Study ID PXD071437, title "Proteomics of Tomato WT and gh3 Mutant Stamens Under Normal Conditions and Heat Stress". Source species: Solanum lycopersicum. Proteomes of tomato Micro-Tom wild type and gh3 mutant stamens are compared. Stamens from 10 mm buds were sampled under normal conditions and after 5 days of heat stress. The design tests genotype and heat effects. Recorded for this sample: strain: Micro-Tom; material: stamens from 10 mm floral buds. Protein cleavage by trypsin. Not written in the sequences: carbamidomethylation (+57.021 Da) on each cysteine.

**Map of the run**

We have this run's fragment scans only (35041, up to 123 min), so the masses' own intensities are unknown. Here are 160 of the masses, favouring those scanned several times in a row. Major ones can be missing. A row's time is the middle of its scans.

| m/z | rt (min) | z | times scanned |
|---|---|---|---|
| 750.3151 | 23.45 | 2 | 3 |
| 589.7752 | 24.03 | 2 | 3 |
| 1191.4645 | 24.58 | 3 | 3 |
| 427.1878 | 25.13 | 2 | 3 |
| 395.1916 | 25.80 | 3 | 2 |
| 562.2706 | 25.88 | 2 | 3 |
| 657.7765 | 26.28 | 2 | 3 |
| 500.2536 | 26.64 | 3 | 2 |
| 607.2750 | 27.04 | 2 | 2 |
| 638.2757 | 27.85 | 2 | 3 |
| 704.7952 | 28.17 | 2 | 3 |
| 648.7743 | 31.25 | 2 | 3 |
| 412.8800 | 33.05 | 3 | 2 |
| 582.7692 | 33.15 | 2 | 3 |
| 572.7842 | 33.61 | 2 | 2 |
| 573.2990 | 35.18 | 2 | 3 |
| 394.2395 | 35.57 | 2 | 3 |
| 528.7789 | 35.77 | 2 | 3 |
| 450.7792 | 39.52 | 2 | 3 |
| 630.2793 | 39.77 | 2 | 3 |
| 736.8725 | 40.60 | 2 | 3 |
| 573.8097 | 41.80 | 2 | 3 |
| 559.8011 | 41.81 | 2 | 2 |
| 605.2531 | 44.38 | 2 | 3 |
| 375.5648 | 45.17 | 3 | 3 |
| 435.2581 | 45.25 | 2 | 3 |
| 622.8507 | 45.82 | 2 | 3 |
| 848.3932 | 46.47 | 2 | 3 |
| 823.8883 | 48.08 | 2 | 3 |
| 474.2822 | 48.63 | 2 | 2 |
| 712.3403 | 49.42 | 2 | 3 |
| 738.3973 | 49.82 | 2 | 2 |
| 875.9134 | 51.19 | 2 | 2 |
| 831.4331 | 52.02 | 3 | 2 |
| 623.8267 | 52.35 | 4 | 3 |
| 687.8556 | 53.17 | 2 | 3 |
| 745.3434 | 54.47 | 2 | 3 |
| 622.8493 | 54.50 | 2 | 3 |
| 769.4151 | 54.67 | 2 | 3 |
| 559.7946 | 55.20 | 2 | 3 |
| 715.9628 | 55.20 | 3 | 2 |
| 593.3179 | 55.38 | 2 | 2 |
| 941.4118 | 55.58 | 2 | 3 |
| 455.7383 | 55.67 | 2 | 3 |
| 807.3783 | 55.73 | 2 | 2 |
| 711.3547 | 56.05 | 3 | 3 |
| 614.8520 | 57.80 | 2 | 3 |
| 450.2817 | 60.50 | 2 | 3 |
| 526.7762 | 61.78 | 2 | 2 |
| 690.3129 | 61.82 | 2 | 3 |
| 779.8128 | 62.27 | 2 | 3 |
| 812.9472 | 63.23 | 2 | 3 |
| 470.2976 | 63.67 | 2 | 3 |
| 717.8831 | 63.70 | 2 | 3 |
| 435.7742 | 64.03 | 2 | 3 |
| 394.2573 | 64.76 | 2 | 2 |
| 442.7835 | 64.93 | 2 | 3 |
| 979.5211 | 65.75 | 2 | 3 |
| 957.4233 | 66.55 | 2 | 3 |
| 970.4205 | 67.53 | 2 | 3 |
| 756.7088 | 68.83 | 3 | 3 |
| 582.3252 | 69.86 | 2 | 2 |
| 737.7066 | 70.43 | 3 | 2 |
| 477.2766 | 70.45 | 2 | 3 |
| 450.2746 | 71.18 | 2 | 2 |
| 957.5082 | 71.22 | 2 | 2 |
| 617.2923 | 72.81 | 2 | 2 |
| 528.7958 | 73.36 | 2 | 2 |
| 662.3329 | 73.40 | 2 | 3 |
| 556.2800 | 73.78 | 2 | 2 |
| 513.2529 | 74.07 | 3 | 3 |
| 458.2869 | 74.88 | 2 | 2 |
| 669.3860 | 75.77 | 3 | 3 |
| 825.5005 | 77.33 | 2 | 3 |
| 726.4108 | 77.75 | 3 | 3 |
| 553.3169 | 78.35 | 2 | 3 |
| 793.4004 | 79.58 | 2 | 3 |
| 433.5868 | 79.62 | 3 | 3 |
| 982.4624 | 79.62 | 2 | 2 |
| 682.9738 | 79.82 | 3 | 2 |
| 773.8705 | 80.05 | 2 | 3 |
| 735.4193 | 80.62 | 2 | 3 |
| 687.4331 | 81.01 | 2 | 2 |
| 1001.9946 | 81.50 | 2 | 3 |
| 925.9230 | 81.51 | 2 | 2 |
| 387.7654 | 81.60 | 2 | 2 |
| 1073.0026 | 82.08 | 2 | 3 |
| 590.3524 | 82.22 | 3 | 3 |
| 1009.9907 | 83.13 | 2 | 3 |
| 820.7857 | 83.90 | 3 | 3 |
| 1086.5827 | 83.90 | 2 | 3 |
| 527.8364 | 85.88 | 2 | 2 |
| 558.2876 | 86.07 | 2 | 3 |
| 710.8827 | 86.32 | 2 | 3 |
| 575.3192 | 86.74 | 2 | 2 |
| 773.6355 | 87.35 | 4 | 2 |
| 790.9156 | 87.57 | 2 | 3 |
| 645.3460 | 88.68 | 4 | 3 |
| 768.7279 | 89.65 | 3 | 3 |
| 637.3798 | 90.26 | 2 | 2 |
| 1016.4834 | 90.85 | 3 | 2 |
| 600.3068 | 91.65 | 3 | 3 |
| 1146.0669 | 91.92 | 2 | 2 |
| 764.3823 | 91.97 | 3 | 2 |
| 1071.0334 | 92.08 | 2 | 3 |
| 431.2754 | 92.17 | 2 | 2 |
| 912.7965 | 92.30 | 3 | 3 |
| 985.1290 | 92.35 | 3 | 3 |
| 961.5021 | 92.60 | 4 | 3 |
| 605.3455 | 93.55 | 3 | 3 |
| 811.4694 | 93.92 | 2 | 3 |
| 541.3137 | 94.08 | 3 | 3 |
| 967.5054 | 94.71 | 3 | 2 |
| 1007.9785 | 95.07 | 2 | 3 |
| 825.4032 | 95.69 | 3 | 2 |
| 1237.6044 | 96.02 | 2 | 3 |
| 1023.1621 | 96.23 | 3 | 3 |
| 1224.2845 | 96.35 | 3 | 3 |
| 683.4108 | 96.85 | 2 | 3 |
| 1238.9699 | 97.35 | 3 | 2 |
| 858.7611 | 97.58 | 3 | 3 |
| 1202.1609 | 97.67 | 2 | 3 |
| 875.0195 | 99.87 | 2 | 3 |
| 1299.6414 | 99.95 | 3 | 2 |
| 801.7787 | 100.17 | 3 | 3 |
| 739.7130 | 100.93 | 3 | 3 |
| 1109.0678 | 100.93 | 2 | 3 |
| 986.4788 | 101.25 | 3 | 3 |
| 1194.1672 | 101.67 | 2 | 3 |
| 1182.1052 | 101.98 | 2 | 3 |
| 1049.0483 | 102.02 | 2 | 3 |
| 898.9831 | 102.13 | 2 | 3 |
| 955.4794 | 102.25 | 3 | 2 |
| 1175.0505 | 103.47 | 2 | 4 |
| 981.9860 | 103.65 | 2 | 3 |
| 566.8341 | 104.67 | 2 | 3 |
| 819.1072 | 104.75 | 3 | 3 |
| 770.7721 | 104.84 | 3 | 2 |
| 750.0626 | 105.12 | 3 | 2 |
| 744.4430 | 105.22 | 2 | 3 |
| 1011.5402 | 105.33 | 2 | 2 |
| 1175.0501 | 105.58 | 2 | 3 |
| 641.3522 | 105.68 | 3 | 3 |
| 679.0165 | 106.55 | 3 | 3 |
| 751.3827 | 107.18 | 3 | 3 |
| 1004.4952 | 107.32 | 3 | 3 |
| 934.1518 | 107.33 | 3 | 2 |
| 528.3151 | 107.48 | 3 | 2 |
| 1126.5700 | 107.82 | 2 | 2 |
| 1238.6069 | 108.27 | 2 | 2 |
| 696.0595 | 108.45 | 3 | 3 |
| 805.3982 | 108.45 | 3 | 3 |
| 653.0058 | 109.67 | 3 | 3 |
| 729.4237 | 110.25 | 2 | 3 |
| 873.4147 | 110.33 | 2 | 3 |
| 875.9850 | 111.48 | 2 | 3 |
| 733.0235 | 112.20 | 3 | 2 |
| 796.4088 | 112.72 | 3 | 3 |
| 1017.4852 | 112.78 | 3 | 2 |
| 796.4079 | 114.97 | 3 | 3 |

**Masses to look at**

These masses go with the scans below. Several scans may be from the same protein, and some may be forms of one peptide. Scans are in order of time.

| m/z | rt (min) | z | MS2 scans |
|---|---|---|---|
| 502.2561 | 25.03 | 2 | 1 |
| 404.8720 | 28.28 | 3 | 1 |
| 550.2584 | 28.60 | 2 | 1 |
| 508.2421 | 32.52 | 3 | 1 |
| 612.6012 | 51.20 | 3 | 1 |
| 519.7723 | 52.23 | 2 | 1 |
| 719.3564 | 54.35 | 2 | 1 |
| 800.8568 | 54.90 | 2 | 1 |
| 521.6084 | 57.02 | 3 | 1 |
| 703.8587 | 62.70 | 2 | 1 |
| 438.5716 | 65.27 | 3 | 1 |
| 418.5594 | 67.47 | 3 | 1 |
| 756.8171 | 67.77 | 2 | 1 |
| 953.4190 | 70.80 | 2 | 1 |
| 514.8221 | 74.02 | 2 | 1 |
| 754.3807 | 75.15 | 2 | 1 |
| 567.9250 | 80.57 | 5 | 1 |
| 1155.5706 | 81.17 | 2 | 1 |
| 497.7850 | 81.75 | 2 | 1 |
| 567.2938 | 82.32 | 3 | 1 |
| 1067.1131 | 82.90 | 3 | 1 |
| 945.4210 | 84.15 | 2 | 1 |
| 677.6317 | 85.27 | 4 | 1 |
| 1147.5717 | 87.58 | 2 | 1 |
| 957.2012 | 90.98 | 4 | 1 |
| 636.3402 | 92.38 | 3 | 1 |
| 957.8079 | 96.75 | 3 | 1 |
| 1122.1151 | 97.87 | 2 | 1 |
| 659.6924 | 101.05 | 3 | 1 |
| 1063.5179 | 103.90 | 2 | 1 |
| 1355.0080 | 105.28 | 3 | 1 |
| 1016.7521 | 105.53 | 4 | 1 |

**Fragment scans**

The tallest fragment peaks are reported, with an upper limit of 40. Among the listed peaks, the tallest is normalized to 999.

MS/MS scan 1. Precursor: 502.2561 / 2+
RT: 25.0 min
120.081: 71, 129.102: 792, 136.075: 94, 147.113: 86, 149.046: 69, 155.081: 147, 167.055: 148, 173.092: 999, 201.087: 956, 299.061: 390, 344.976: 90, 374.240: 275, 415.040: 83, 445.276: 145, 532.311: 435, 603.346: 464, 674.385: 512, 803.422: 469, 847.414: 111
Marked peaks: a2 (173.092), b2 (201.087), y1-H2O (129.102), y8 (674.385), y9 (803.422), y7 (603.346), y6 (532.311), y4 (374.240), y5 (445.276), y1 (147.113)
Rank 1: AEEAASAGGLK
Match confidence: high, 99%
Also possible: nothing close
Protein: Calnexin homolog (LOC101247033, A0A3Q7H039)

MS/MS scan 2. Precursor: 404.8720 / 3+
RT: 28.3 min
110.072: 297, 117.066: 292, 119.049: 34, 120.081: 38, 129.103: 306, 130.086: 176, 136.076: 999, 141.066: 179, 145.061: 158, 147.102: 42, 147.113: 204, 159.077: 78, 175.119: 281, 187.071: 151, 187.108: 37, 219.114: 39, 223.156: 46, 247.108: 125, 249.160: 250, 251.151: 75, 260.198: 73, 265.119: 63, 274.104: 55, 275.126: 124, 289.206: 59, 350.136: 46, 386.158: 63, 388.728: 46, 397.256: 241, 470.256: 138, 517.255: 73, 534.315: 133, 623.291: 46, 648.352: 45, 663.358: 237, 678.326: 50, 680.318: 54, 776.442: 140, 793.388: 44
Marked peaks: Y immonium (136.076), y1-H2O (129.103), H immonium (110.072), a2 (117.066), y3 (397.256), y5 (663.358), y1 (147.113), y1-NH3 (130.086), b2 (145.061), int GE (187.071), y6 (776.442), y7++ (470.256), y4 (534.315), int HH (275.126), int GE-CO (159.077), int HL (251.151), y2 (260.198), int IEHH (517.255), b3 (274.104), int GEY (350.136), int HL-CO (223.156), y6++ (388.728)
Rank 1: SGEYIEHHLK
Match confidence: high, 99%
Also possible: nothing close
Protein: Calnexin homolog (LOC101247033, A0A3Q7H039)

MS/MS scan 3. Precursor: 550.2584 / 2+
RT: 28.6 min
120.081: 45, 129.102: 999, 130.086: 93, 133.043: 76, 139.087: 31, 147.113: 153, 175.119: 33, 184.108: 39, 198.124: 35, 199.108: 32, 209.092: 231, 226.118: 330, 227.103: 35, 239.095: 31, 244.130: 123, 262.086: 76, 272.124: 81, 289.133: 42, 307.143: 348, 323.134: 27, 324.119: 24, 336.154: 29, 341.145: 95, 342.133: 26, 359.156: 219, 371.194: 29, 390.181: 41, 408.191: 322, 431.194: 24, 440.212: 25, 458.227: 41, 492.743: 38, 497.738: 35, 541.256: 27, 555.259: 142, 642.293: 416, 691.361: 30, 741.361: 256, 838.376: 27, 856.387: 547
Marked peaks: y1-H2O (129.102), y7 (856.387), y5 (642.293), y2 (307.143), b2-H2O (226.118), y3 (408.191), y6 (741.361), b3 (359.156), y1 (147.113), y4 (555.259), b2 (244.130), b3-H2O (341.145), y1-NH3 (130.086), C(cam) immonium (133.043), int TC (262.086), F immonium (120.081), y2-H2O (289.133), y3-H2O (390.181), b4 (458.227), y8++ (492.743), b2-NH3 (227.103), int SFT (336.154), parent-H2O++ (541.256), y7-H2O (838.376), b3-NH3 (342.133), b4-H2O (440.212)
Rank 1: DKDVSFTCK
Match confidence: high, 99%
Also possible: nothing close
Protein: Uncharacterized protein (LOC101264227, A0A3Q7H3Z1)

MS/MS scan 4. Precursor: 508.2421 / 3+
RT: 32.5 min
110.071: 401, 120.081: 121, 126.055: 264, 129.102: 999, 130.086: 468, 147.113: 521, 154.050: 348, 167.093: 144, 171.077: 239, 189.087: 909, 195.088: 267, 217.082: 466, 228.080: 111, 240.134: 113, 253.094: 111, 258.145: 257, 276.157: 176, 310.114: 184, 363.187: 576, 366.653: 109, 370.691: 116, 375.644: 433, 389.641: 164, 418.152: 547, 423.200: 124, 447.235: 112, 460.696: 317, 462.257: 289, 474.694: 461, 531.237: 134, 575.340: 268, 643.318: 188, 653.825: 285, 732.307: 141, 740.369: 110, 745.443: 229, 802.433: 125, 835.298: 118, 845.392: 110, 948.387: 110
Marked peaks: y1-H2O (129.102), a2 (189.087), y3 (363.187), b8++ (418.152), y1 (147.113), y1-NH3 (130.086), b2 (217.082), b9++ (474.694), H immonium (110.071), y4 (462.257), y12++ (653.825), y5 (575.340), int GH (195.088), y2-H2O (258.145), y7 (745.443), int GHD (310.114), y2 (276.157), b7++ (389.641), int GH-CO (167.093), b10++ (531.237), int DHGL (423.200), b8 (835.298), int HD (253.094), b9 (948.387)
Rank 1: SEGHDDHGLLVSEK
Match confidence: high, 99%
Also possible: nothing close
Protein: Calnexin homolog (LOC101247033, A0A3Q7H039)

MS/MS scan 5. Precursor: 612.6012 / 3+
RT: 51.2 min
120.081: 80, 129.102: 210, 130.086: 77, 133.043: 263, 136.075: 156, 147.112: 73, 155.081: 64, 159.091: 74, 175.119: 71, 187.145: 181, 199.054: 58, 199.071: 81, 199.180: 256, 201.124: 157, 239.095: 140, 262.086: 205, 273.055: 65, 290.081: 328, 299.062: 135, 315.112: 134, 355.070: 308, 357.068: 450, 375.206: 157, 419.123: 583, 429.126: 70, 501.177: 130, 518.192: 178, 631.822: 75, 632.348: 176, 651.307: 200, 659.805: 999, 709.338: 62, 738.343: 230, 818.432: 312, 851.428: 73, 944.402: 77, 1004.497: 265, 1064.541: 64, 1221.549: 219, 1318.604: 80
Marked peaks: y11++ (659.805), b3 (419.123), b2 (290.081), y6 (818.432), y8 (1004.497), a1 (133.043), y10 (1221.549), y1-H2O (129.102), a2 (262.086), b4 (518.192), y5 (632.348), y3 (375.206), int PGC (315.112), int PGCGE (501.177), y11 (1318.604), y1-NH3 (130.086), W immonium (159.091), y1 (147.112), int PG (155.081), y12++ (709.338)
Rank 1: CEEVPGCGEWTRPMK
Match confidence: high, 99%
Also possible: nothing close
Protein: Calnexin homolog (LOC101247033, A0A3Q7H039)

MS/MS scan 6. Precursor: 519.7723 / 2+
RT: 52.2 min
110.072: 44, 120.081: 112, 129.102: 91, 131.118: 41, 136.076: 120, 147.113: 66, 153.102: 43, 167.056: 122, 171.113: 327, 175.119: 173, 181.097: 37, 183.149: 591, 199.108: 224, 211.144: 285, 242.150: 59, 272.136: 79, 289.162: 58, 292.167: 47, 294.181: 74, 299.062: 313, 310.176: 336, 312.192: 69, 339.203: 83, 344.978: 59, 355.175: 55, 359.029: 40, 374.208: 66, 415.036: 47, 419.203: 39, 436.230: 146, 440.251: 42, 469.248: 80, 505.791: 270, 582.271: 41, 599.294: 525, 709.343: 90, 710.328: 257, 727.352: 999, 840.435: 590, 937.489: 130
Marked peaks: y5 (727.352), int PI-CO (183.149), y6 (840.435), y4 (599.294), a2 (171.113), int PI (211.144), y5-NH3 (710.328), b2 (199.108), y1 (175.119), y3 (436.230), y7 (937.489), Y immonium (136.076), F immonium (120.081), int PIQ (339.203), y7++ (469.248), y2-NH3 (272.136), b3-H2O (294.181), b3 (312.192), int IQ (242.150), y2 (289.162), b4 (440.251), y4-NH3 (582.271), y3-NH3 (419.203), b2-H2O (181.097)
Rank 1: TPIQYFNR
Match confidence: high, 99%
Also possible: nothing close
Protein: Uncharacterized protein (LOC101264227, A0A3Q7H3Z1)

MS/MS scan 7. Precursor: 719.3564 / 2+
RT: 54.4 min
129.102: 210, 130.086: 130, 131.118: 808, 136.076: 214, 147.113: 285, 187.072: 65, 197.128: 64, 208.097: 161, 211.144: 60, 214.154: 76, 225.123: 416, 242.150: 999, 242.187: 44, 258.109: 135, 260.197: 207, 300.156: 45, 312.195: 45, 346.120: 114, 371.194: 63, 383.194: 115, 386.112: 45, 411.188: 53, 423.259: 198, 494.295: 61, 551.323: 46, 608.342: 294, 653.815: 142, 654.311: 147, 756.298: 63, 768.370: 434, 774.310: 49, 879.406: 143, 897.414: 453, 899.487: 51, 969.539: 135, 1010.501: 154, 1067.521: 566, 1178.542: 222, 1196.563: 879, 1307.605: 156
Marked peaks: b2 (242.150), y11 (1196.563), y10 (1067.521), y8 (897.414), y7 (768.370), b2-NH3 (225.123), y6 (608.342), y1 (147.113), y11-H2O (1178.542), Y immonium (136.076), y1-H2O (129.102), y2 (260.197), y3 (423.259), y12-NH3 (1307.605), y9 (1010.501), y12-H2O++ isotope (654.311), y8-H2O (879.406), y12-H2O++ (653.815), int QE (258.109), y1-NH3 (130.086), int CGGA (346.120), a2 (214.154), int EG (187.072), b3 (371.194), y4 (494.295), b4-NH3 (411.188), y5 (551.323), int EGL (300.156), y2-H2O (242.187)
Rank 1: LQEGLECGGAYLK
Match confidence: high, 99%
Also possible: nothing close
Protein: Calnexin homolog (LOC101247033, A0A3Q7H039)

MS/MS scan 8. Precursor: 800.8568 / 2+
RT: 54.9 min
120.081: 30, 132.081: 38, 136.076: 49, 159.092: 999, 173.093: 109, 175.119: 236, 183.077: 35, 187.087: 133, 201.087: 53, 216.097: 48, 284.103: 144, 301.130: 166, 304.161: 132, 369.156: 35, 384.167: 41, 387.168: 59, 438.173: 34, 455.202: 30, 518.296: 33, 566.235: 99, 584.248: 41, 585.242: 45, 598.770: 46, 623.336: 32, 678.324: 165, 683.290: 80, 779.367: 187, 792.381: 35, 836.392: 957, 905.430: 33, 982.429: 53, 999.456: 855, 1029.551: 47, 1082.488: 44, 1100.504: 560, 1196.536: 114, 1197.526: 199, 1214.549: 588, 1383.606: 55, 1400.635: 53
Marked peaks: W immonium (159.092), y7 (836.392), y8 (999.456), y10 (1214.549), y9 (1100.504), y1 (175.119), y10-NH3 (1197.526), y6 (779.367), int WN (301.130), y5 (678.324), y2 (304.161), y10-H2O (1196.536), a2 (173.093), b3 (387.168), y11-NH3 (1383.606), b2 (201.087), y11 (1400.635), y8-NH3 (982.429), Y immonium (136.076), int NT (216.097), y10-H2O++ (598.770), y9-H2O (1082.488), b5-H2O (584.248), b2-H2O (183.077), b3-H2O (369.156), y4 (518.296)
Rank 1: EAWNTYGTCTIER
Match confidence: high, 99%
Also possible: nothing close
Protein: Uncharacterized protein (LOC101264227, A0A3Q7H3Z1)

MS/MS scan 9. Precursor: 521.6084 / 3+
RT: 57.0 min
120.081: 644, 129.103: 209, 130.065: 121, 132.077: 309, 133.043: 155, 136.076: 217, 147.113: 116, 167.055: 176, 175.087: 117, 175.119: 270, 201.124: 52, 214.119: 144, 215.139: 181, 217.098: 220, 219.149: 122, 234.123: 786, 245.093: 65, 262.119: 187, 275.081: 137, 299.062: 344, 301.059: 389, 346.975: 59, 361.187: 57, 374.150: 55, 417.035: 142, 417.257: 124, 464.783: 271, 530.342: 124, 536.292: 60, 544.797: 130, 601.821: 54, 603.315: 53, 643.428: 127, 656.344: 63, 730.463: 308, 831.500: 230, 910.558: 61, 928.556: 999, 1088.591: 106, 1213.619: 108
Marked peaks: y8 (928.556), a2 (234.123), F immonium (120.081), y6 (730.463), y8++ (464.783), y1 (175.119), y7 (831.500), b2 (262.119), C(cam) immonium (133.043), int VN (214.119), int NC (275.081), y9++ (544.797), y5 (643.428), y3 (417.257), y4 (530.342), y9 (1088.591), b2-NH3 (245.093), y8-H2O (910.558), y9-NH3++ (536.292), b3 (361.187), int VNC (374.150), y10++ (601.821), int SL (201.124)
Rank 1: NFVNCPTSLINKR
Match confidence: high, 99%
Also possible: nothing close
Protein: Uncharacterized protein (LOC101264227, A0A3Q7H3Z1)

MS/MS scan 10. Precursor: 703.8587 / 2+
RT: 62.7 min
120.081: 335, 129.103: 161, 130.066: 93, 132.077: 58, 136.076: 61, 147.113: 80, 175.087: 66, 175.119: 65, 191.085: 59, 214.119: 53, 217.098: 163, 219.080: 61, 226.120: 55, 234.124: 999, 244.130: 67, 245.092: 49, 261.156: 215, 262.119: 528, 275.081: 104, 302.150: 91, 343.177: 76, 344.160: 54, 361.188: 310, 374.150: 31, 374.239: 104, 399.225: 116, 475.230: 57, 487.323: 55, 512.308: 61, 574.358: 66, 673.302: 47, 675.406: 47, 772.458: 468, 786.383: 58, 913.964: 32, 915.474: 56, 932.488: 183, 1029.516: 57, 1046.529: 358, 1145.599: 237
Compared with scan 9, the neutral mass is about 156.10 Da lighter. The peaks in common include scan 9's b2 and b3. Moved by the same mass: that scan's y3 to 261.156 (y2 here), y4 to 374.239 (y3 here), y5 to 487.323 (y4 here), y6 to 574.358 (y5 here), y7 to 675.406 (y6 here).
Marked peaks: a2 (234.124), b2 (262.119), y7 (772.458), y9 (1046.529), F immonium (120.081), b3 (361.188), y10 (1145.599), y2 (261.156), y8 (932.488), y1-H2O (129.103), int PTSL (399.225), int NC (275.081), y3 (374.239), y1 (147.113), b3-H2O (343.177), y2-NH3 (244.130), y5 (574.358), int PTSLI (512.308), b4 (475.230), y4 (487.323), b3-NH3 (344.160), int VN (214.119), b2-NH3 (245.092), y6 (675.406), int VNC (374.150)
Rank 1: NFVNCPTSLINK
Match confidence: high, 99%
Also possible: nothing close
Protein: Uncharacterized protein (LOC101264227, A0A3Q7H3Z1)

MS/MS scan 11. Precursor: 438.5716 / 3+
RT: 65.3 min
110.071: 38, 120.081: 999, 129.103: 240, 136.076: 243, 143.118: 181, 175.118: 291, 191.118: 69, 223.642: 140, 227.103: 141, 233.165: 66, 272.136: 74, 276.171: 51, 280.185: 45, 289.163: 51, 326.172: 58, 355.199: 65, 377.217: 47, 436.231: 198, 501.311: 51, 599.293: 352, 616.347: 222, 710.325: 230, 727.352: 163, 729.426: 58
Compared with scan 6, the neutral mass is about 275.16 Da heavier. The peaks in common include that scan's y1, y2, y3, y4 and y5.
Marked peaks: F immonium (120.081), y4 (599.293), y1 (175.118), Y immonium (136.076), y5-NH3 (710.325), y3 (436.231), y5 (727.352), y2-NH3 (272.136), y2 (289.163), b2 (276.171), b3 (377.217)
Rank 1: FKTPIQYFNR
Match confidence: high, 99%
Also possible: nothing close
Protein: Uncharacterized protein (LOC101264227, A0A3Q7H3Z1)

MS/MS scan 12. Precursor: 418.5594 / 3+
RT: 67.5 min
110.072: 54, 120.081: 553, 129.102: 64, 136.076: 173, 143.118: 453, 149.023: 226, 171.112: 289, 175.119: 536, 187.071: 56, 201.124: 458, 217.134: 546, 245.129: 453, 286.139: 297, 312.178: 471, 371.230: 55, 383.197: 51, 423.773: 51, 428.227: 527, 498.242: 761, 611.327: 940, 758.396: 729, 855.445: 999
Marked peaks: y7 (855.445), y5 (611.327), y4 (498.242), y6 (758.396), F immonium (120.081), int PF-CO (217.134), y1 (175.119), y7++ (428.227), y2 (312.178), a2 (143.118), int PF (245.129), b3 (286.139), b2 (171.112), int AD (187.071), H immonium (110.072)
Rank 1: VADIPFLGEHR
Match confidence: high, 99%
Also possible: nothing close
Protein: Calnexin homolog (LOC101247033, A0A3Q7H039)

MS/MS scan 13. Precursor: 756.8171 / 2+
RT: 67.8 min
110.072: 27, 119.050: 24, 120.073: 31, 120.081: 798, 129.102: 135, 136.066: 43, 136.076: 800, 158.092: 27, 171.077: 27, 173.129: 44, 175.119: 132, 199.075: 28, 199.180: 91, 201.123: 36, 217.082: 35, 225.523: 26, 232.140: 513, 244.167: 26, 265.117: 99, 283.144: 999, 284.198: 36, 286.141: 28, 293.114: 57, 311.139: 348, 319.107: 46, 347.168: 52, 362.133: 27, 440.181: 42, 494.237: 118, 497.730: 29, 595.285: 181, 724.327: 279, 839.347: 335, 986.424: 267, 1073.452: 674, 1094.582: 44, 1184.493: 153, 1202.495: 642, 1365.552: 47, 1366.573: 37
Marked peaks: a2 (283.144), Y immonium (136.076), F immonium (120.081), y9 (1073.452), y10 (1202.495), y2 (232.140), b2 (311.139), y7 (839.347), y6 (724.327), y8 (986.424), y5 (595.285), y10-H2O (1184.493), y1 (175.119), y4 (494.237), int YE-CO (265.117), int YE (293.114), y3 (347.168), y11 (1365.552), b3 (440.181), int ES (217.082), y1-NH3 (158.092)
Rank 1: FYESFDETFDGR
Match confidence: high, 99%
Also possible: nothing close
Protein: Calnexin homolog (LOC101247033, A0A3Q7H039)

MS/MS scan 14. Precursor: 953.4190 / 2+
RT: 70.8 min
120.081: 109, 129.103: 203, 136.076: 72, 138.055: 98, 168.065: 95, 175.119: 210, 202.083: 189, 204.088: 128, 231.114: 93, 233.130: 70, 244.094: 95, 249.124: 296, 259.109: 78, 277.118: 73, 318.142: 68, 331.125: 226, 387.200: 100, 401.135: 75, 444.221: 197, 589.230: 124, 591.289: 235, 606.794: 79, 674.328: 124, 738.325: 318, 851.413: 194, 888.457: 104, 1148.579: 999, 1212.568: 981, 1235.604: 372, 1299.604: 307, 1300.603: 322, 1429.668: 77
Marked peaks: y10-CH4SO (1148.579), y10 (1212.568), y11-CH4SO (1235.604), y11 isotope (1300.603), y6 (738.325), y11 (1299.604), a2 (249.124), y5 (591.289), int SNE (331.125), y1 (175.119), y4 (444.221), y7 (851.413), int SN (202.083), y6-CH4SO (674.328), b5-H2O (589.230), F immonium (120.081), y8-CH4SO (888.457), y3 (387.200), int NE (244.094), y10++ (606.794), b2-H2O (259.109), b2 (277.118), Y immonium (136.076)
Rank 1: EFSNESPYTIM[+15.9949]FGPDR
Match confidence: high, 99%
Also possible: nothing close
Protein: Calnexin homolog (LOC101247033, A0A3Q7H039)

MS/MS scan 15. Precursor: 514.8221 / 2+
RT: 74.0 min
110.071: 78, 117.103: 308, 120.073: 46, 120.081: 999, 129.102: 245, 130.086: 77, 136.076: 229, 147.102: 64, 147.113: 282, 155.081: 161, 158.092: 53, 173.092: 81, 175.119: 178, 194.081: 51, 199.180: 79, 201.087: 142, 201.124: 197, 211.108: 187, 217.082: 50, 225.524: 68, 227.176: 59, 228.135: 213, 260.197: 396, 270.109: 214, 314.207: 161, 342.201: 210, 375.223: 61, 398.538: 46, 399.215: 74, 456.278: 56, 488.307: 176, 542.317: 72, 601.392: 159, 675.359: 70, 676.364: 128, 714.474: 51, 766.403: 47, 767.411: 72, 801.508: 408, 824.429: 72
Marked peaks: y7 (801.508), y2 (260.197), y1 (147.113), y1-H2O (129.102), b2 (228.135), int LLD (342.201), b2-NH3 (211.108), y4 (488.307), int SLL (314.207), y5 (601.392), y1-NH3 (130.086), y3 (375.223), y8-H2O++ (456.278), y6 (714.474)
Rank 1: VQSLLLDIK
Match confidence: high, 99%
Also possible: nothing close
Protein: Uncharacterized protein (LOC101255433, A0A3Q7EP38)

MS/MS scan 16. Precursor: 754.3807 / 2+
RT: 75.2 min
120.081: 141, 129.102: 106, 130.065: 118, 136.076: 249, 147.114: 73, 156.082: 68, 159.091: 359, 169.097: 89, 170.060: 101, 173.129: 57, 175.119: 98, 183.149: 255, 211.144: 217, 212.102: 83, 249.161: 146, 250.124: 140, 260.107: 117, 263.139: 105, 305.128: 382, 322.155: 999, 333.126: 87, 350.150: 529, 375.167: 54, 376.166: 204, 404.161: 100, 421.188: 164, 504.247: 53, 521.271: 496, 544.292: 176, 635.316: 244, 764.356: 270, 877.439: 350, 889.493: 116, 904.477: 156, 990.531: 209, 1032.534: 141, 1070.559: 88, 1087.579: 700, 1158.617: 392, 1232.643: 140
Marked peaks: a2 (322.155), y9 (1087.579), b2 (350.150), y4 (521.271), y10 (1158.617), W immonium (159.091), y7 (877.439), y6 (764.356), int PL-CO (183.149), Y immonium (136.076), y5 (635.316), int PL (211.144), y8 (990.531), y9++ (544.292), b3 (421.188), y1-H2O (129.102), int AP (169.097), y9-NH3 (1070.559), int NP (212.102), y1 (147.114), int PNY (375.167), y4-NH3 (504.247)
Rank 1: WYAPLIENPNYK
Match confidence: high, 99%
Also possible: nothing close
Protein: Calnexin homolog (LOC101247033, A0A3Q7H039)

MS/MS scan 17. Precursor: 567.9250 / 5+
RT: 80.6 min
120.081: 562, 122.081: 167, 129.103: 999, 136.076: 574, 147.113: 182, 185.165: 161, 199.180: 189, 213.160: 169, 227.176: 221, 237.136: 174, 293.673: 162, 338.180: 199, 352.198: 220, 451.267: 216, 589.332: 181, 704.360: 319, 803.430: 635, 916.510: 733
Marked peaks: y1-H2O (129.103), y8 (916.510), y7 (803.430), Y immonium (136.076), y6 (704.360), int LL (227.176), b3 (352.198), b4 (451.267), int LL-CO (199.180), y1 (147.113), y5 (589.332), int HV (237.136), int VL (213.160), int VL-CO (185.165)
Rank 1: LTHVYTAVLKPNNELLILVDGEQKK
Match confidence: fairly high, 90%
Also possible: nothing close
Protein: Calnexin homolog (LOC101247033, A0A3Q7H039)

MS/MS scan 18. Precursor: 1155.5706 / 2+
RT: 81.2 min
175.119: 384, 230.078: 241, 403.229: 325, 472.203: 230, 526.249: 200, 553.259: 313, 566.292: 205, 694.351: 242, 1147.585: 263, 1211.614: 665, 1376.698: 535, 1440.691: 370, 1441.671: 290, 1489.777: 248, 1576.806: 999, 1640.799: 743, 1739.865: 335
Marked peaks: y14-CH4SO (1576.806), y14 (1640.799), y10 (1211.614), y1 (175.119), y12 (1440.691), y15 (1739.865), y3 (403.229), b5-H2O (553.259), y5 (694.351), int DN (230.078), b4 (472.203), y4 (566.292)
Rank 1: ELDNVVSLNDGTM[+15.9949]VLQYEVR
Match confidence: fairly high, 90%
Also possible: nothing close
Protein: Calnexin homolog (LOC101247033, A0A3Q7H039)

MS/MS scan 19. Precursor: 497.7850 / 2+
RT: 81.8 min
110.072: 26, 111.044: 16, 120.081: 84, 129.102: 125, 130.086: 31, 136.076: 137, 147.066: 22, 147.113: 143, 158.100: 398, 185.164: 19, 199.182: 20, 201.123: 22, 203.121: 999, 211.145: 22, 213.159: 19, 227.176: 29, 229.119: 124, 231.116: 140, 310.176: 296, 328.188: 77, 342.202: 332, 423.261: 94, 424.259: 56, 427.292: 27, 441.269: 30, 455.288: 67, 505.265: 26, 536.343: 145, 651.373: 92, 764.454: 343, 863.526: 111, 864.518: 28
Marked peaks: a2 (203.121), y6 (764.454), int LDL (342.202), y2 (310.176), y4 (536.343), y1 (147.113), b2 (231.116), Y immonium (136.076), y1-H2O (129.102), int LD (229.119), y7 (863.526), y3 (423.261), y5 (651.373), int VLD (328.188), int LDLL (455.288), y1-NH3 (130.086), int VLDL (441.269), int LL (227.176), int DLLY (505.265), int LD-CO (201.123), int LL-CO (199.182), int VL (213.159), int VL-CO (185.164)
Rank 1: MVLDLLYK
Match confidence: high, 99%
Also possible: nothing close
Protein: Calnexin homolog (LOC101247033, A0A3Q7H039)

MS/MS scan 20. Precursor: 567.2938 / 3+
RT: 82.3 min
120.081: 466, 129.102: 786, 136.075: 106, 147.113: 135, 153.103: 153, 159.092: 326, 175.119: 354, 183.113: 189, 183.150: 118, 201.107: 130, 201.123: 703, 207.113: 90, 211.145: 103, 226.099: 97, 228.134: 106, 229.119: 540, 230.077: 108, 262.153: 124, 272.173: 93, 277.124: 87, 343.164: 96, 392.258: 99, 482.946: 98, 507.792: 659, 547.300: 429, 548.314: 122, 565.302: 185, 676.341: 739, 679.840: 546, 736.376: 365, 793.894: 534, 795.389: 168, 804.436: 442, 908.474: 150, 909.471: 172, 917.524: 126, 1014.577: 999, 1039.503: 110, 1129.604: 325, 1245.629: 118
Marked peaks: y8 (1014.577), y5 (676.341), a2 (201.123), y8++ (507.792), y11++ (679.840), b2 (229.119), y13++ (793.894), y6 (804.436), y4 (547.300), y12++ (736.376), y1 (175.119), W immonium (159.092), y9 (1129.604), y9++ (565.302), y7 (917.524), y2 (262.153), int PL-CO (183.150), int ND (230.077), int LN (228.134), int PL (211.145), int DLN (343.164)
Rank 1: LDLNDDPLKEWVSR
Match confidence: high, 99%
Also possible: nothing close
Protein: Uncharacterized protein (LOC101252850, A0A3Q7FEG4)

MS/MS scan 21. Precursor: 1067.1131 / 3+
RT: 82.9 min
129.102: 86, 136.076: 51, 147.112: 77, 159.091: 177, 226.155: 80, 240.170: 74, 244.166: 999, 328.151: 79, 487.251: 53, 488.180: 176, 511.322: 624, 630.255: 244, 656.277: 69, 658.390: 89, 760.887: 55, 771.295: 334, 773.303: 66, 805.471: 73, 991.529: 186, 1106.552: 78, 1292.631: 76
Marked peaks: y2 (244.166), y1-H2O (129.102), y2-H2O (226.155), y1 (147.112), y4 (487.251)
Rank 1: NESQAPNSTVSEVM[+15.9949]TNPDATSSSDCSDQPK
Match confidence: low, 60%
Also possible: nothing close
Protein: UvrD-like helicase ATP-binding domain-containing protein (LOC101256850, A0A3Q7J470), if the peptide is right

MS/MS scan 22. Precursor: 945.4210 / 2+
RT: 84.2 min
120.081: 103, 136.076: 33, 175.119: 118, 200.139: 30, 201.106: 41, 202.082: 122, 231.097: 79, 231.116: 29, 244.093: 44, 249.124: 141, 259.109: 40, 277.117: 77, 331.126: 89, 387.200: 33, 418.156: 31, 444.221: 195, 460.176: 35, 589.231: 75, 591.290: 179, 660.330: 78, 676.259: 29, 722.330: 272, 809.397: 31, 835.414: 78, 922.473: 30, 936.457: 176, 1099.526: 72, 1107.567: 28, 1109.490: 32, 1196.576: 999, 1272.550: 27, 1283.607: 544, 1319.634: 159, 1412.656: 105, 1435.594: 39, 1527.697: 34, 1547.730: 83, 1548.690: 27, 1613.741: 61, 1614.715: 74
Compared with scan 14, the neutral mass is about 16.00 Da lighter. Recurring here: scan 14's b2, y1, y3, y4 and y5. Moved by the same mass: scan 14's y6 to 722.330, y7 to 835.414, y10 to 1196.576, y11 to 1283.607.
Marked peaks: y10 (1196.576), y11 (1283.607), y6 (722.330), y4 (444.221), y5 (591.290), y8 (936.457), a2 (249.124), int SN (202.082), y1 (175.119), y12 (1412.656), F immonium (120.081), int SNE (331.126), y7 (835.414), b2 (277.117), b5-H2O (589.231), y9 (1099.526), y14 (1613.741), int NE (244.093), b2-H2O (259.109), y3 (387.200), Y immonium (136.076), int SNES (418.156), b6-H2O (676.259)
Rank 1: EFSNESPYTIMFGPDR
Match confidence: high, 99%
Also possible: nothing close
Protein: Calnexin homolog (LOC101247033, A0A3Q7H039)

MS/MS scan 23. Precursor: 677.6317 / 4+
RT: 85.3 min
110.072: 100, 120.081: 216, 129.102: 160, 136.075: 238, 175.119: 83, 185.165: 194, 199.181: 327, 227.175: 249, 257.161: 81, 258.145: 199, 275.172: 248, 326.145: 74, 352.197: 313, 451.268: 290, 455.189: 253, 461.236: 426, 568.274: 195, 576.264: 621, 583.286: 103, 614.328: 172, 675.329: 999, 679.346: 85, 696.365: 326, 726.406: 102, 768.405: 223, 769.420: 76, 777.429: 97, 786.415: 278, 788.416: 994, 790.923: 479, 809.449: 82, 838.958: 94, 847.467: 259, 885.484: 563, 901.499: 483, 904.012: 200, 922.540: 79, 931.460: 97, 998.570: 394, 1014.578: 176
Relative to scan 17, the neutral mass is about 128.09 Da lighter. Shared peaks include that scan's b3 and b4. Moved by the same mass: scan 17's y5 to 461.236 (y4 here), y6 to 576.264 (y5 here), y7 to 675.329 (y6 here), y8 to 788.416 (y7 here).
Marked peaks: y6 (675.329), y7 (788.416), y5 (576.264), b8 (885.484), y8 (901.499), b14++ (790.923), y4 (461.236), b9 (998.570), int LL-CO (199.181), b3 (352.197), b4 (451.268), b7 (786.415), b15++ (847.467), int PNNE (455.189), int LL (227.175), y2 (275.172), Y immonium (136.075), b7-H2O (768.405), b16++ (904.012), y2-NH3 (258.145), int PNNEL (568.274), y9 (1014.578), b5 (614.328), y1-H2O (129.102), b13++ (726.406), H immonium (110.072), b15-NH3++ (838.958), y2-H2O (257.161), int PNN (326.145)
Rank 1: LTHVYTAVLKPNNELLILVDGEQK
Match confidence: high, 99%
Also possible: nothing close
Protein: Calnexin homolog (LOC101247033, A0A3Q7H039)

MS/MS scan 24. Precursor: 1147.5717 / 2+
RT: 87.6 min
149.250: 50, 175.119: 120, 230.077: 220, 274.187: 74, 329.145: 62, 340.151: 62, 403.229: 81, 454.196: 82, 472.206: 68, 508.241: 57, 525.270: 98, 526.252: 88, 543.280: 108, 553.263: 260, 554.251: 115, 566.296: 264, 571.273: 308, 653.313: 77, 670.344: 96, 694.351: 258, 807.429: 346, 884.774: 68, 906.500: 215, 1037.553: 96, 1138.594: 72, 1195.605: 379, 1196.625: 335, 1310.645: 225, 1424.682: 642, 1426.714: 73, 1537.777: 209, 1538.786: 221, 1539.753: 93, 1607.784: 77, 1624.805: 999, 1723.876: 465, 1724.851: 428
Relative to scan 18, the neutral mass is about 16.00 Da lighter. Shared peaks include scan 18's b4, y1, y3, y4 and y5. Moved by the same mass: scan 18's y10 to 1195.605, y12 to 1424.682, y14 to 1624.805, y15 to 1723.876.
Marked peaks: y14 (1624.805), y12 (1424.682), y15 (1723.876), y10 (1195.605), y6 (807.429), b5 (571.273), y4 (566.296), b5-H2O (553.263), y5 (694.351), y11 (1310.645), y13 isotope (1538.786), int DN (230.077), y7 (906.500), y13 (1537.777), y1 (175.119), b5-NH3 (554.251), a5 (543.280), y8 (1037.553), b6 (670.344), b4-H2O (454.196), y3 (403.229), b6-NH3 (653.313), y14-NH3 (1607.784), y2 (274.187), y9 (1138.594), b4 (472.206), int DNV (329.145), b3-H2O (340.151)
Rank 1: ELDNVVSLNDGTMVLQYEVR
Match confidence: high, 99%
Also possible: nothing close
Protein: Calnexin homolog (LOC101247033, A0A3Q7H039)

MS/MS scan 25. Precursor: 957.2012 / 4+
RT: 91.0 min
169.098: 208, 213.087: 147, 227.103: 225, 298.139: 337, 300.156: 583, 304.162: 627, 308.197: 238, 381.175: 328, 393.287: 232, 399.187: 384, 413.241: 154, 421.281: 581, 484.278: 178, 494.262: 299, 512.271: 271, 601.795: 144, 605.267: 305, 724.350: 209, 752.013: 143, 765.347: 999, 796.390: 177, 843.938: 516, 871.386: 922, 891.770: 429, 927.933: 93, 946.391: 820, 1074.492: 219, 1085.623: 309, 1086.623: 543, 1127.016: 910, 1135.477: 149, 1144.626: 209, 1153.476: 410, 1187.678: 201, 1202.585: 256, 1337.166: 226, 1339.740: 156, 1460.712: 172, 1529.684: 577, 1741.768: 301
Marked peaks: y12++ (765.347), y14++ (871.386), y19++ (1127.016), y7 (946.391), y2 (304.162), b3 (300.156), int PPLI (421.281), y12 (1529.684), y23+++ (891.770), b10 (1153.476), int PAET (399.187), int PAE (298.139), y4 (605.267), y14 (1741.768), int PAETI (512.271), y9 (1202.585), int PPL (308.197), y23++ (1337.166), int EP (227.103), y8 (1074.492), int PA (169.098), b4 (413.241), b10-H2O (1135.477), int PD (213.087), y9++ (601.795), y15++ (927.933)
Rank 1: ADLLSDYDMEPPLIPAETIPDPDDKKPEDWDER
Match confidence: fairly high, 90%
Also possible: nothing close
Protein: Calnexin homolog (LOC101247033, A0A3Q7H039)

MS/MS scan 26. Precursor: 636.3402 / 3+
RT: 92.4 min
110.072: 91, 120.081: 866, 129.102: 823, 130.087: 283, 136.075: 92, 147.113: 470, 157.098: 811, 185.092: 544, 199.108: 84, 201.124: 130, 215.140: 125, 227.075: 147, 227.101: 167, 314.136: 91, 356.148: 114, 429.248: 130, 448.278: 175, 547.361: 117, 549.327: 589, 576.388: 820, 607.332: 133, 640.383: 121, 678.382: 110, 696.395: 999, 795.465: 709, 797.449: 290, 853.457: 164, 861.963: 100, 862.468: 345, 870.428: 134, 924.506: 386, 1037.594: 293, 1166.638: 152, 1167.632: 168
Marked peaks: y6 (696.395), F immonium (120.081), y1-H2O (129.102), a2 (157.098), y7 (795.465), y5 (549.327), b2 (185.092), y1 (147.113), y8 (924.506), y9 (1037.594), y14++ (797.449), y1-NH3 (130.087), y4 (448.278), y10 isotope (1167.632), y15-NH3++ (853.457), y10 (1166.638), b8 (870.428), y16+++ (607.332), int SL (201.124), int PEE (356.148), y6-H2O (678.382), y15++ (861.963), b3 (314.136)
Rank 1: SPEEGLKELEVFTTSLK
Match confidence: high, 99%
Also possible: nothing close
Protein: Uncharacterized protein (LOC101255433, A0A3Q7EP38)

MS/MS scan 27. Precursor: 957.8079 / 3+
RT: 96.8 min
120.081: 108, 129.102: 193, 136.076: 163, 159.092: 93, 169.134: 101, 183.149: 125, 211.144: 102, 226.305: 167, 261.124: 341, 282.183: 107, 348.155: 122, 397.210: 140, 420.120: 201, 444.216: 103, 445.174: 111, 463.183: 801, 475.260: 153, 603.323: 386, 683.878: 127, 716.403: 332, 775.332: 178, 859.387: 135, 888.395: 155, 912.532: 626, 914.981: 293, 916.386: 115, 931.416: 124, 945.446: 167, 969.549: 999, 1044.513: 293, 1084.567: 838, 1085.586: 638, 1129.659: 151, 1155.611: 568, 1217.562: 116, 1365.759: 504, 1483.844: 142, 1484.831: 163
Marked peaks: y10 (969.549), y11 (1084.567), int PYSD (463.183), y9 (912.532), y12 (1155.611), y14 (1365.759), y6 (603.323), int PY (261.124), y7 (716.403), b10 (1044.513), b4 (420.120), b7 (775.332), b9 (945.446), Y immonium (136.076), y5 (475.260), int DPLA (397.210), int PL-CO (183.149), int PYS (348.155), int PLA (282.183), int PL (211.144)
Rank 1: CGSDIIELGVPYSDPLADGPVIQAAASR
Match confidence: fairly high, 90%
Also possible: nothing close
Protein: Uncharacterized protein (LOC101255433, A0A3Q7EP38)

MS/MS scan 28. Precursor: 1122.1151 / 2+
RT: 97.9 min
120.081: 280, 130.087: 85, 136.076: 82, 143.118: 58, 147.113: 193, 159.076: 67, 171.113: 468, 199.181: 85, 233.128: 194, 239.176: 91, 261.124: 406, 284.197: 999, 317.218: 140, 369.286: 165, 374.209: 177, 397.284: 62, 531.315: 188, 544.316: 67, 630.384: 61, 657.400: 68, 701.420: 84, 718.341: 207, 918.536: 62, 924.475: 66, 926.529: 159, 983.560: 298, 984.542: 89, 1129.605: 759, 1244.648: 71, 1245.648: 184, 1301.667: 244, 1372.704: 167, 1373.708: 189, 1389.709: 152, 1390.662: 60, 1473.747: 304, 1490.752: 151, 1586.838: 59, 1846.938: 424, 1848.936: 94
Marked peaks: b3 (284.197), y11 (1129.605), b2 (171.113), y18 (1846.938), int PY (261.124), y15 (1473.747), y13 (1301.667), int PY-CO (233.128), y1 (147.113), y14 isotope (1373.708), y5 (531.315), int IPY (374.209), y14 (1372.704), a4 (369.286), y1-NH3 (130.087), Y immonium (136.076), y12 (1244.648), b6 (657.400), b4 (397.284), y16 (1586.838), a2 (143.118)
Rank 1: VALIPYITAGDPDLATTAEALK
Match confidence: high, 99%
Also possible: nothing close
Protein: Uncharacterized protein (LOC101255433, A0A3Q7EP38)

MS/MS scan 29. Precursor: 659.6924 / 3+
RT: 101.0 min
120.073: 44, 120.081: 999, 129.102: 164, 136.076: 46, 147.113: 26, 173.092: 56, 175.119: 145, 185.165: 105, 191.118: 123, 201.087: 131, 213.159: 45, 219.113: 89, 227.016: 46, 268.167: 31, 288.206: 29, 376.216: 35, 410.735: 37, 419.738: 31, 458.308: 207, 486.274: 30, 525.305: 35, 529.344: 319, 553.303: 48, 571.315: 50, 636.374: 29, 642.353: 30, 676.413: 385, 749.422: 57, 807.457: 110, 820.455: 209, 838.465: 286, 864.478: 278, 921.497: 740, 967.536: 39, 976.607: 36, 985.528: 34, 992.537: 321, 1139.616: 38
Marked peaks: F immonium (120.081), y9 (921.497), y6 (676.413), y10 (992.537), y5 (529.344), b8 (838.465), y8 (864.478), b8-H2O (820.455), y4 (458.308), y1 (175.119), b2 (201.087), int AF-CO (191.118), y7 (807.457), int AF (219.113), b7-H2O (749.422), a2 (173.092), b5 (571.315), b5-H2O (553.303), b9-H2O (967.536), y11 (1139.616), b8-H2O++ (410.735), b9 (985.528), b8++ (419.738), int PVA (268.167), int PVAFA (486.274), y2 (288.206)
Rank 1: EALKEPVAFAGGMFAGLLR
Match confidence: high, 99%
Also possible: nothing close
Protein: Uncharacterized protein (LOC101252850, A0A3Q7FEG4)

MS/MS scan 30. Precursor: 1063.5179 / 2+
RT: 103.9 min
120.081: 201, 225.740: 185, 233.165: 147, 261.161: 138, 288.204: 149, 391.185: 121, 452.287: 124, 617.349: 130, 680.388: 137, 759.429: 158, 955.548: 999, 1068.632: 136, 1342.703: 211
Marked peaks: y9 (955.548), y12 (1342.703), F immonium (120.081), y7 (759.429), a2 (233.165), b2 (261.161), y10 (1068.632), y5 (617.349), int PVAAL (452.287), y3 (391.185)
Rank 1: IFTDCFNCLPVAALIDEK
Match confidence: fairly high, 90%
Also possible: nothing close
Protein: Serine/threonine-protein phosphatase (LOC101249363, A0A3Q7GMR8)

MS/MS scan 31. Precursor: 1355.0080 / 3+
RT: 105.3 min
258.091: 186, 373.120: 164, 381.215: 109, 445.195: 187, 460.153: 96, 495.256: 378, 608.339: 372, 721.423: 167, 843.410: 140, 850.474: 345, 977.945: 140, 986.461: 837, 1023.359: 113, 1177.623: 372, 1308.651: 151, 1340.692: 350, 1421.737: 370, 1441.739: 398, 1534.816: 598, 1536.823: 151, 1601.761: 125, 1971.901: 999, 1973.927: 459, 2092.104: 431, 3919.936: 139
Marked peaks: y17 (1971.901), y17++ (986.461), b14 (1534.816), b20 (2092.104), y12 (1441.739), y4 (495.256), y5 (608.339), y10 (1177.623), b13 (1421.737), y11 (1340.692), y7 (850.474), b4 (445.195), int PC (258.091), y6 (721.423), int PCD (373.120), b12 (1308.651), b8 (843.410), y17-NH3++ (977.945), y3 (381.215), int PCDS (460.153)
Rank 1: LDSEIGDLLQSHLISSNGIVPCDSATYNNVEILNSFK
Match confidence: fairly high, 90%
Also possible: nothing close
Protein: Uncharacterized protein (LOC101264227, A0A3Q7H3Z1)

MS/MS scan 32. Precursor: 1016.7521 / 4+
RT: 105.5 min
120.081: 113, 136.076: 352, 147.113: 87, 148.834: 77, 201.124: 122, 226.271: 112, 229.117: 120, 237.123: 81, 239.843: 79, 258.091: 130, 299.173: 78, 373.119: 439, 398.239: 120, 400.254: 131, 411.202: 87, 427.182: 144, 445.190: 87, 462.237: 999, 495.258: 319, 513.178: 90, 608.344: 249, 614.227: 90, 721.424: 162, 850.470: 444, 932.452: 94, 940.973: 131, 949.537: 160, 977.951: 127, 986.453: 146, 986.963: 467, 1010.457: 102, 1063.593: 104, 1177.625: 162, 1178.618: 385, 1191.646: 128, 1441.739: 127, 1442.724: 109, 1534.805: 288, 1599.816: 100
Relative to scan 31, this peptide measures about 0.98 Da heavier. Shared peaks include scan 31's b14, y4, y5, y6, y7, y10, y12 and y17++.
Marked peaks: int LNSF (462.237), y7 (850.470), int PCD (373.119), Y immonium (136.076), y4 (495.258), b14 (1534.805), y5 (608.344), y6 (721.424), y10 (1177.625), y8 (949.537), y17++ (986.453), b4-H2O (427.182), b18++ (940.973), int PC (258.091), y17-NH3++ (977.951), y12 (1441.739), a2 (201.124), b2 (229.117), F immonium (120.081), y9 (1063.593), y14 (1599.816), b18-NH3++ (932.452), b4 (445.190), y1 (147.113)
Rank 1: LDSEIGDLLQSHLISSN[+0.9840]GIVPCDSATYNNVEILNSFK
Match confidence: medium, 80%
Also possible: nothing close
Protein: Uncharacterized protein (LOC101264227, A0A3Q7H3Z1), if the peptide is right

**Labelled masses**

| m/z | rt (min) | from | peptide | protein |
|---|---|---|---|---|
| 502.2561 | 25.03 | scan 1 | AEEAASAGGLK | Calnexin homolog (A0A3Q7H039) |
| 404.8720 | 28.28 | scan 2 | SGEYIEHHLK | Calnexin homolog (A0A3Q7H039) |
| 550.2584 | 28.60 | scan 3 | DKDVSFTCK | Uncharacterized protein (A0A3Q7H3Z1) |
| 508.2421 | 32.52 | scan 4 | SEGHDDHGLLVSEK | Calnexin homolog (A0A3Q7H039) |
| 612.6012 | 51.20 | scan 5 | CEEVPGCGEWTRPMK | Calnexin homolog (A0A3Q7H039) |
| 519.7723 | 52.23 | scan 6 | TPIQYFNR | Uncharacterized protein (A0A3Q7H3Z1) |
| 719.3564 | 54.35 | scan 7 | LQEGLECGGAYLK | Calnexin homolog (A0A3Q7H039) |
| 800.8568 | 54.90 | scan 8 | EAWNTYGTCTIER | Uncharacterized protein (A0A3Q7H3Z1) |
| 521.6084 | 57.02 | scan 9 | NFVNCPTSLINKR | Uncharacterized protein (A0A3Q7H3Z1) |
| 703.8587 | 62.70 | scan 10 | NFVNCPTSLINK | Uncharacterized protein (A0A3Q7H3Z1) |
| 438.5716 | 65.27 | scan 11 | FKTPIQYFNR | Uncharacterized protein (A0A3Q7H3Z1) |
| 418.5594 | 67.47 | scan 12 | VADIPFLGEHR | Calnexin homolog (A0A3Q7H039) |
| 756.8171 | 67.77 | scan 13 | FYESFDETFDGR | Calnexin homolog (A0A3Q7H039) |
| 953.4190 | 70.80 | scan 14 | EFSNESPYTIM[+15.9949]FGPDR | Calnexin homolog (A0A3Q7H039) |
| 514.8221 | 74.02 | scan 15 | VQSLLLDIK | Uncharacterized protein (A0A3Q7EP38) |
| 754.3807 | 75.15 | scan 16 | WYAPLIENPNYK | Calnexin homolog (A0A3Q7H039) |
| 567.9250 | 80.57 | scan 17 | LTHVYTAVLKPNNELLILVDGEQKK | Calnexin homolog (A0A3Q7H039) |
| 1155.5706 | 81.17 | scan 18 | ELDNVVSLNDGTM[+15.9949]VLQYEVR | Calnexin homolog (A0A3Q7H039) |
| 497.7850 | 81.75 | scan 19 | MVLDLLYK | Calnexin homolog (A0A3Q7H039) |
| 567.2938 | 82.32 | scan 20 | LDLNDDPLKEWVSR | Uncharacterized protein (A0A3Q7FEG4) |
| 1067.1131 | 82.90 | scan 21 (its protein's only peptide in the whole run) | NESQAPNSTVSEVM[+15.9949]TNPDATSSSDCSDQPK (uncertain) | UvrD-like helicase ATP-binding domain-containing protein (A0A3Q7J470), if the peptide is right (rests on one peptide) |
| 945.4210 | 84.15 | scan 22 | EFSNESPYTIMFGPDR | Calnexin homolog (A0A3Q7H039) |
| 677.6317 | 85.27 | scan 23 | LTHVYTAVLKPNNELLILVDGEQK | Calnexin homolog (A0A3Q7H039) |
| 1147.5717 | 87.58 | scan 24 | ELDNVVSLNDGTMVLQYEVR | Calnexin homolog (A0A3Q7H039) |
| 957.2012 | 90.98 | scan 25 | ADLLSDYDMEPPLIPAETIPDPDDKKPEDWDER | Calnexin homolog (A0A3Q7H039) |
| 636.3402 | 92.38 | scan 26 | SPEEGLKELEVFTTSLK | Uncharacterized protein (A0A3Q7EP38) |
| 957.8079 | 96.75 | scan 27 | CGSDIIELGVPYSDPLADGPVIQAAASR | Uncharacterized protein (A0A3Q7EP38) |
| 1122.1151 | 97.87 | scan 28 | VALIPYITAGDPDLATTAEALK | Uncharacterized protein (A0A3Q7EP38) |
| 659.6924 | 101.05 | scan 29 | EALKEPVAFAGGMFAGLLR | Uncharacterized protein (A0A3Q7FEG4) |
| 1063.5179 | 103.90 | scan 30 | IFTDCFNCLPVAALIDEK | Serine/threonine-protein phosphatase (A0A3Q7GMR8) |
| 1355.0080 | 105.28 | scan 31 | LDSEIGDLLQSHLISSNGIVPCDSATYNNVEILNSFK | Uncharacterized protein (A0A3Q7H3Z1) |
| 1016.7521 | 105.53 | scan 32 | LDSEIGDLLQSHLISSN[+0.9840]GIVPCDSATYNNVEILNSFK (uncertain) | Uncharacterized protein (A0A3Q7H3Z1), if the peptide is right |

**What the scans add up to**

- Scans 1, 2, 4, 5, 7, 12, 13, 14, 16, 17, 18, 19, 22, 23, 24 and 25: 14 peptides of Calnexin homolog (LOC101247033, A0A3Q7H039). These scans cover residues 47-58, 76-89, 98-130, 143-158, 176-185, 195-219, 221-253, 323-337, 346-357, 430-440 and 445-463 of its 552 residues.
- Scans 3, 6, 8, 9, 10, 11 and 31: 7 peptides of Uncharacterized protein (LOC101264227, A0A3Q7H3Z1). These scans cover residues 23-45, 49-85, 90-98 and 120-132 of its 168 residues. Scan 32 may belong here too.
- Scans 15, 26, 27 and 28: 4 peptides of Uncharacterized protein (LOC101255433, A0A3Q7EP38). These scans cover residues 99-120, 125-152, 274-282 and 327-343 of its 347 residues.
- Scans 20 and 29: 2 peptides of Uncharacterized protein (LOC101252850, A0A3Q7FEG4). These scans cover residues 62-94 of its 123 residues.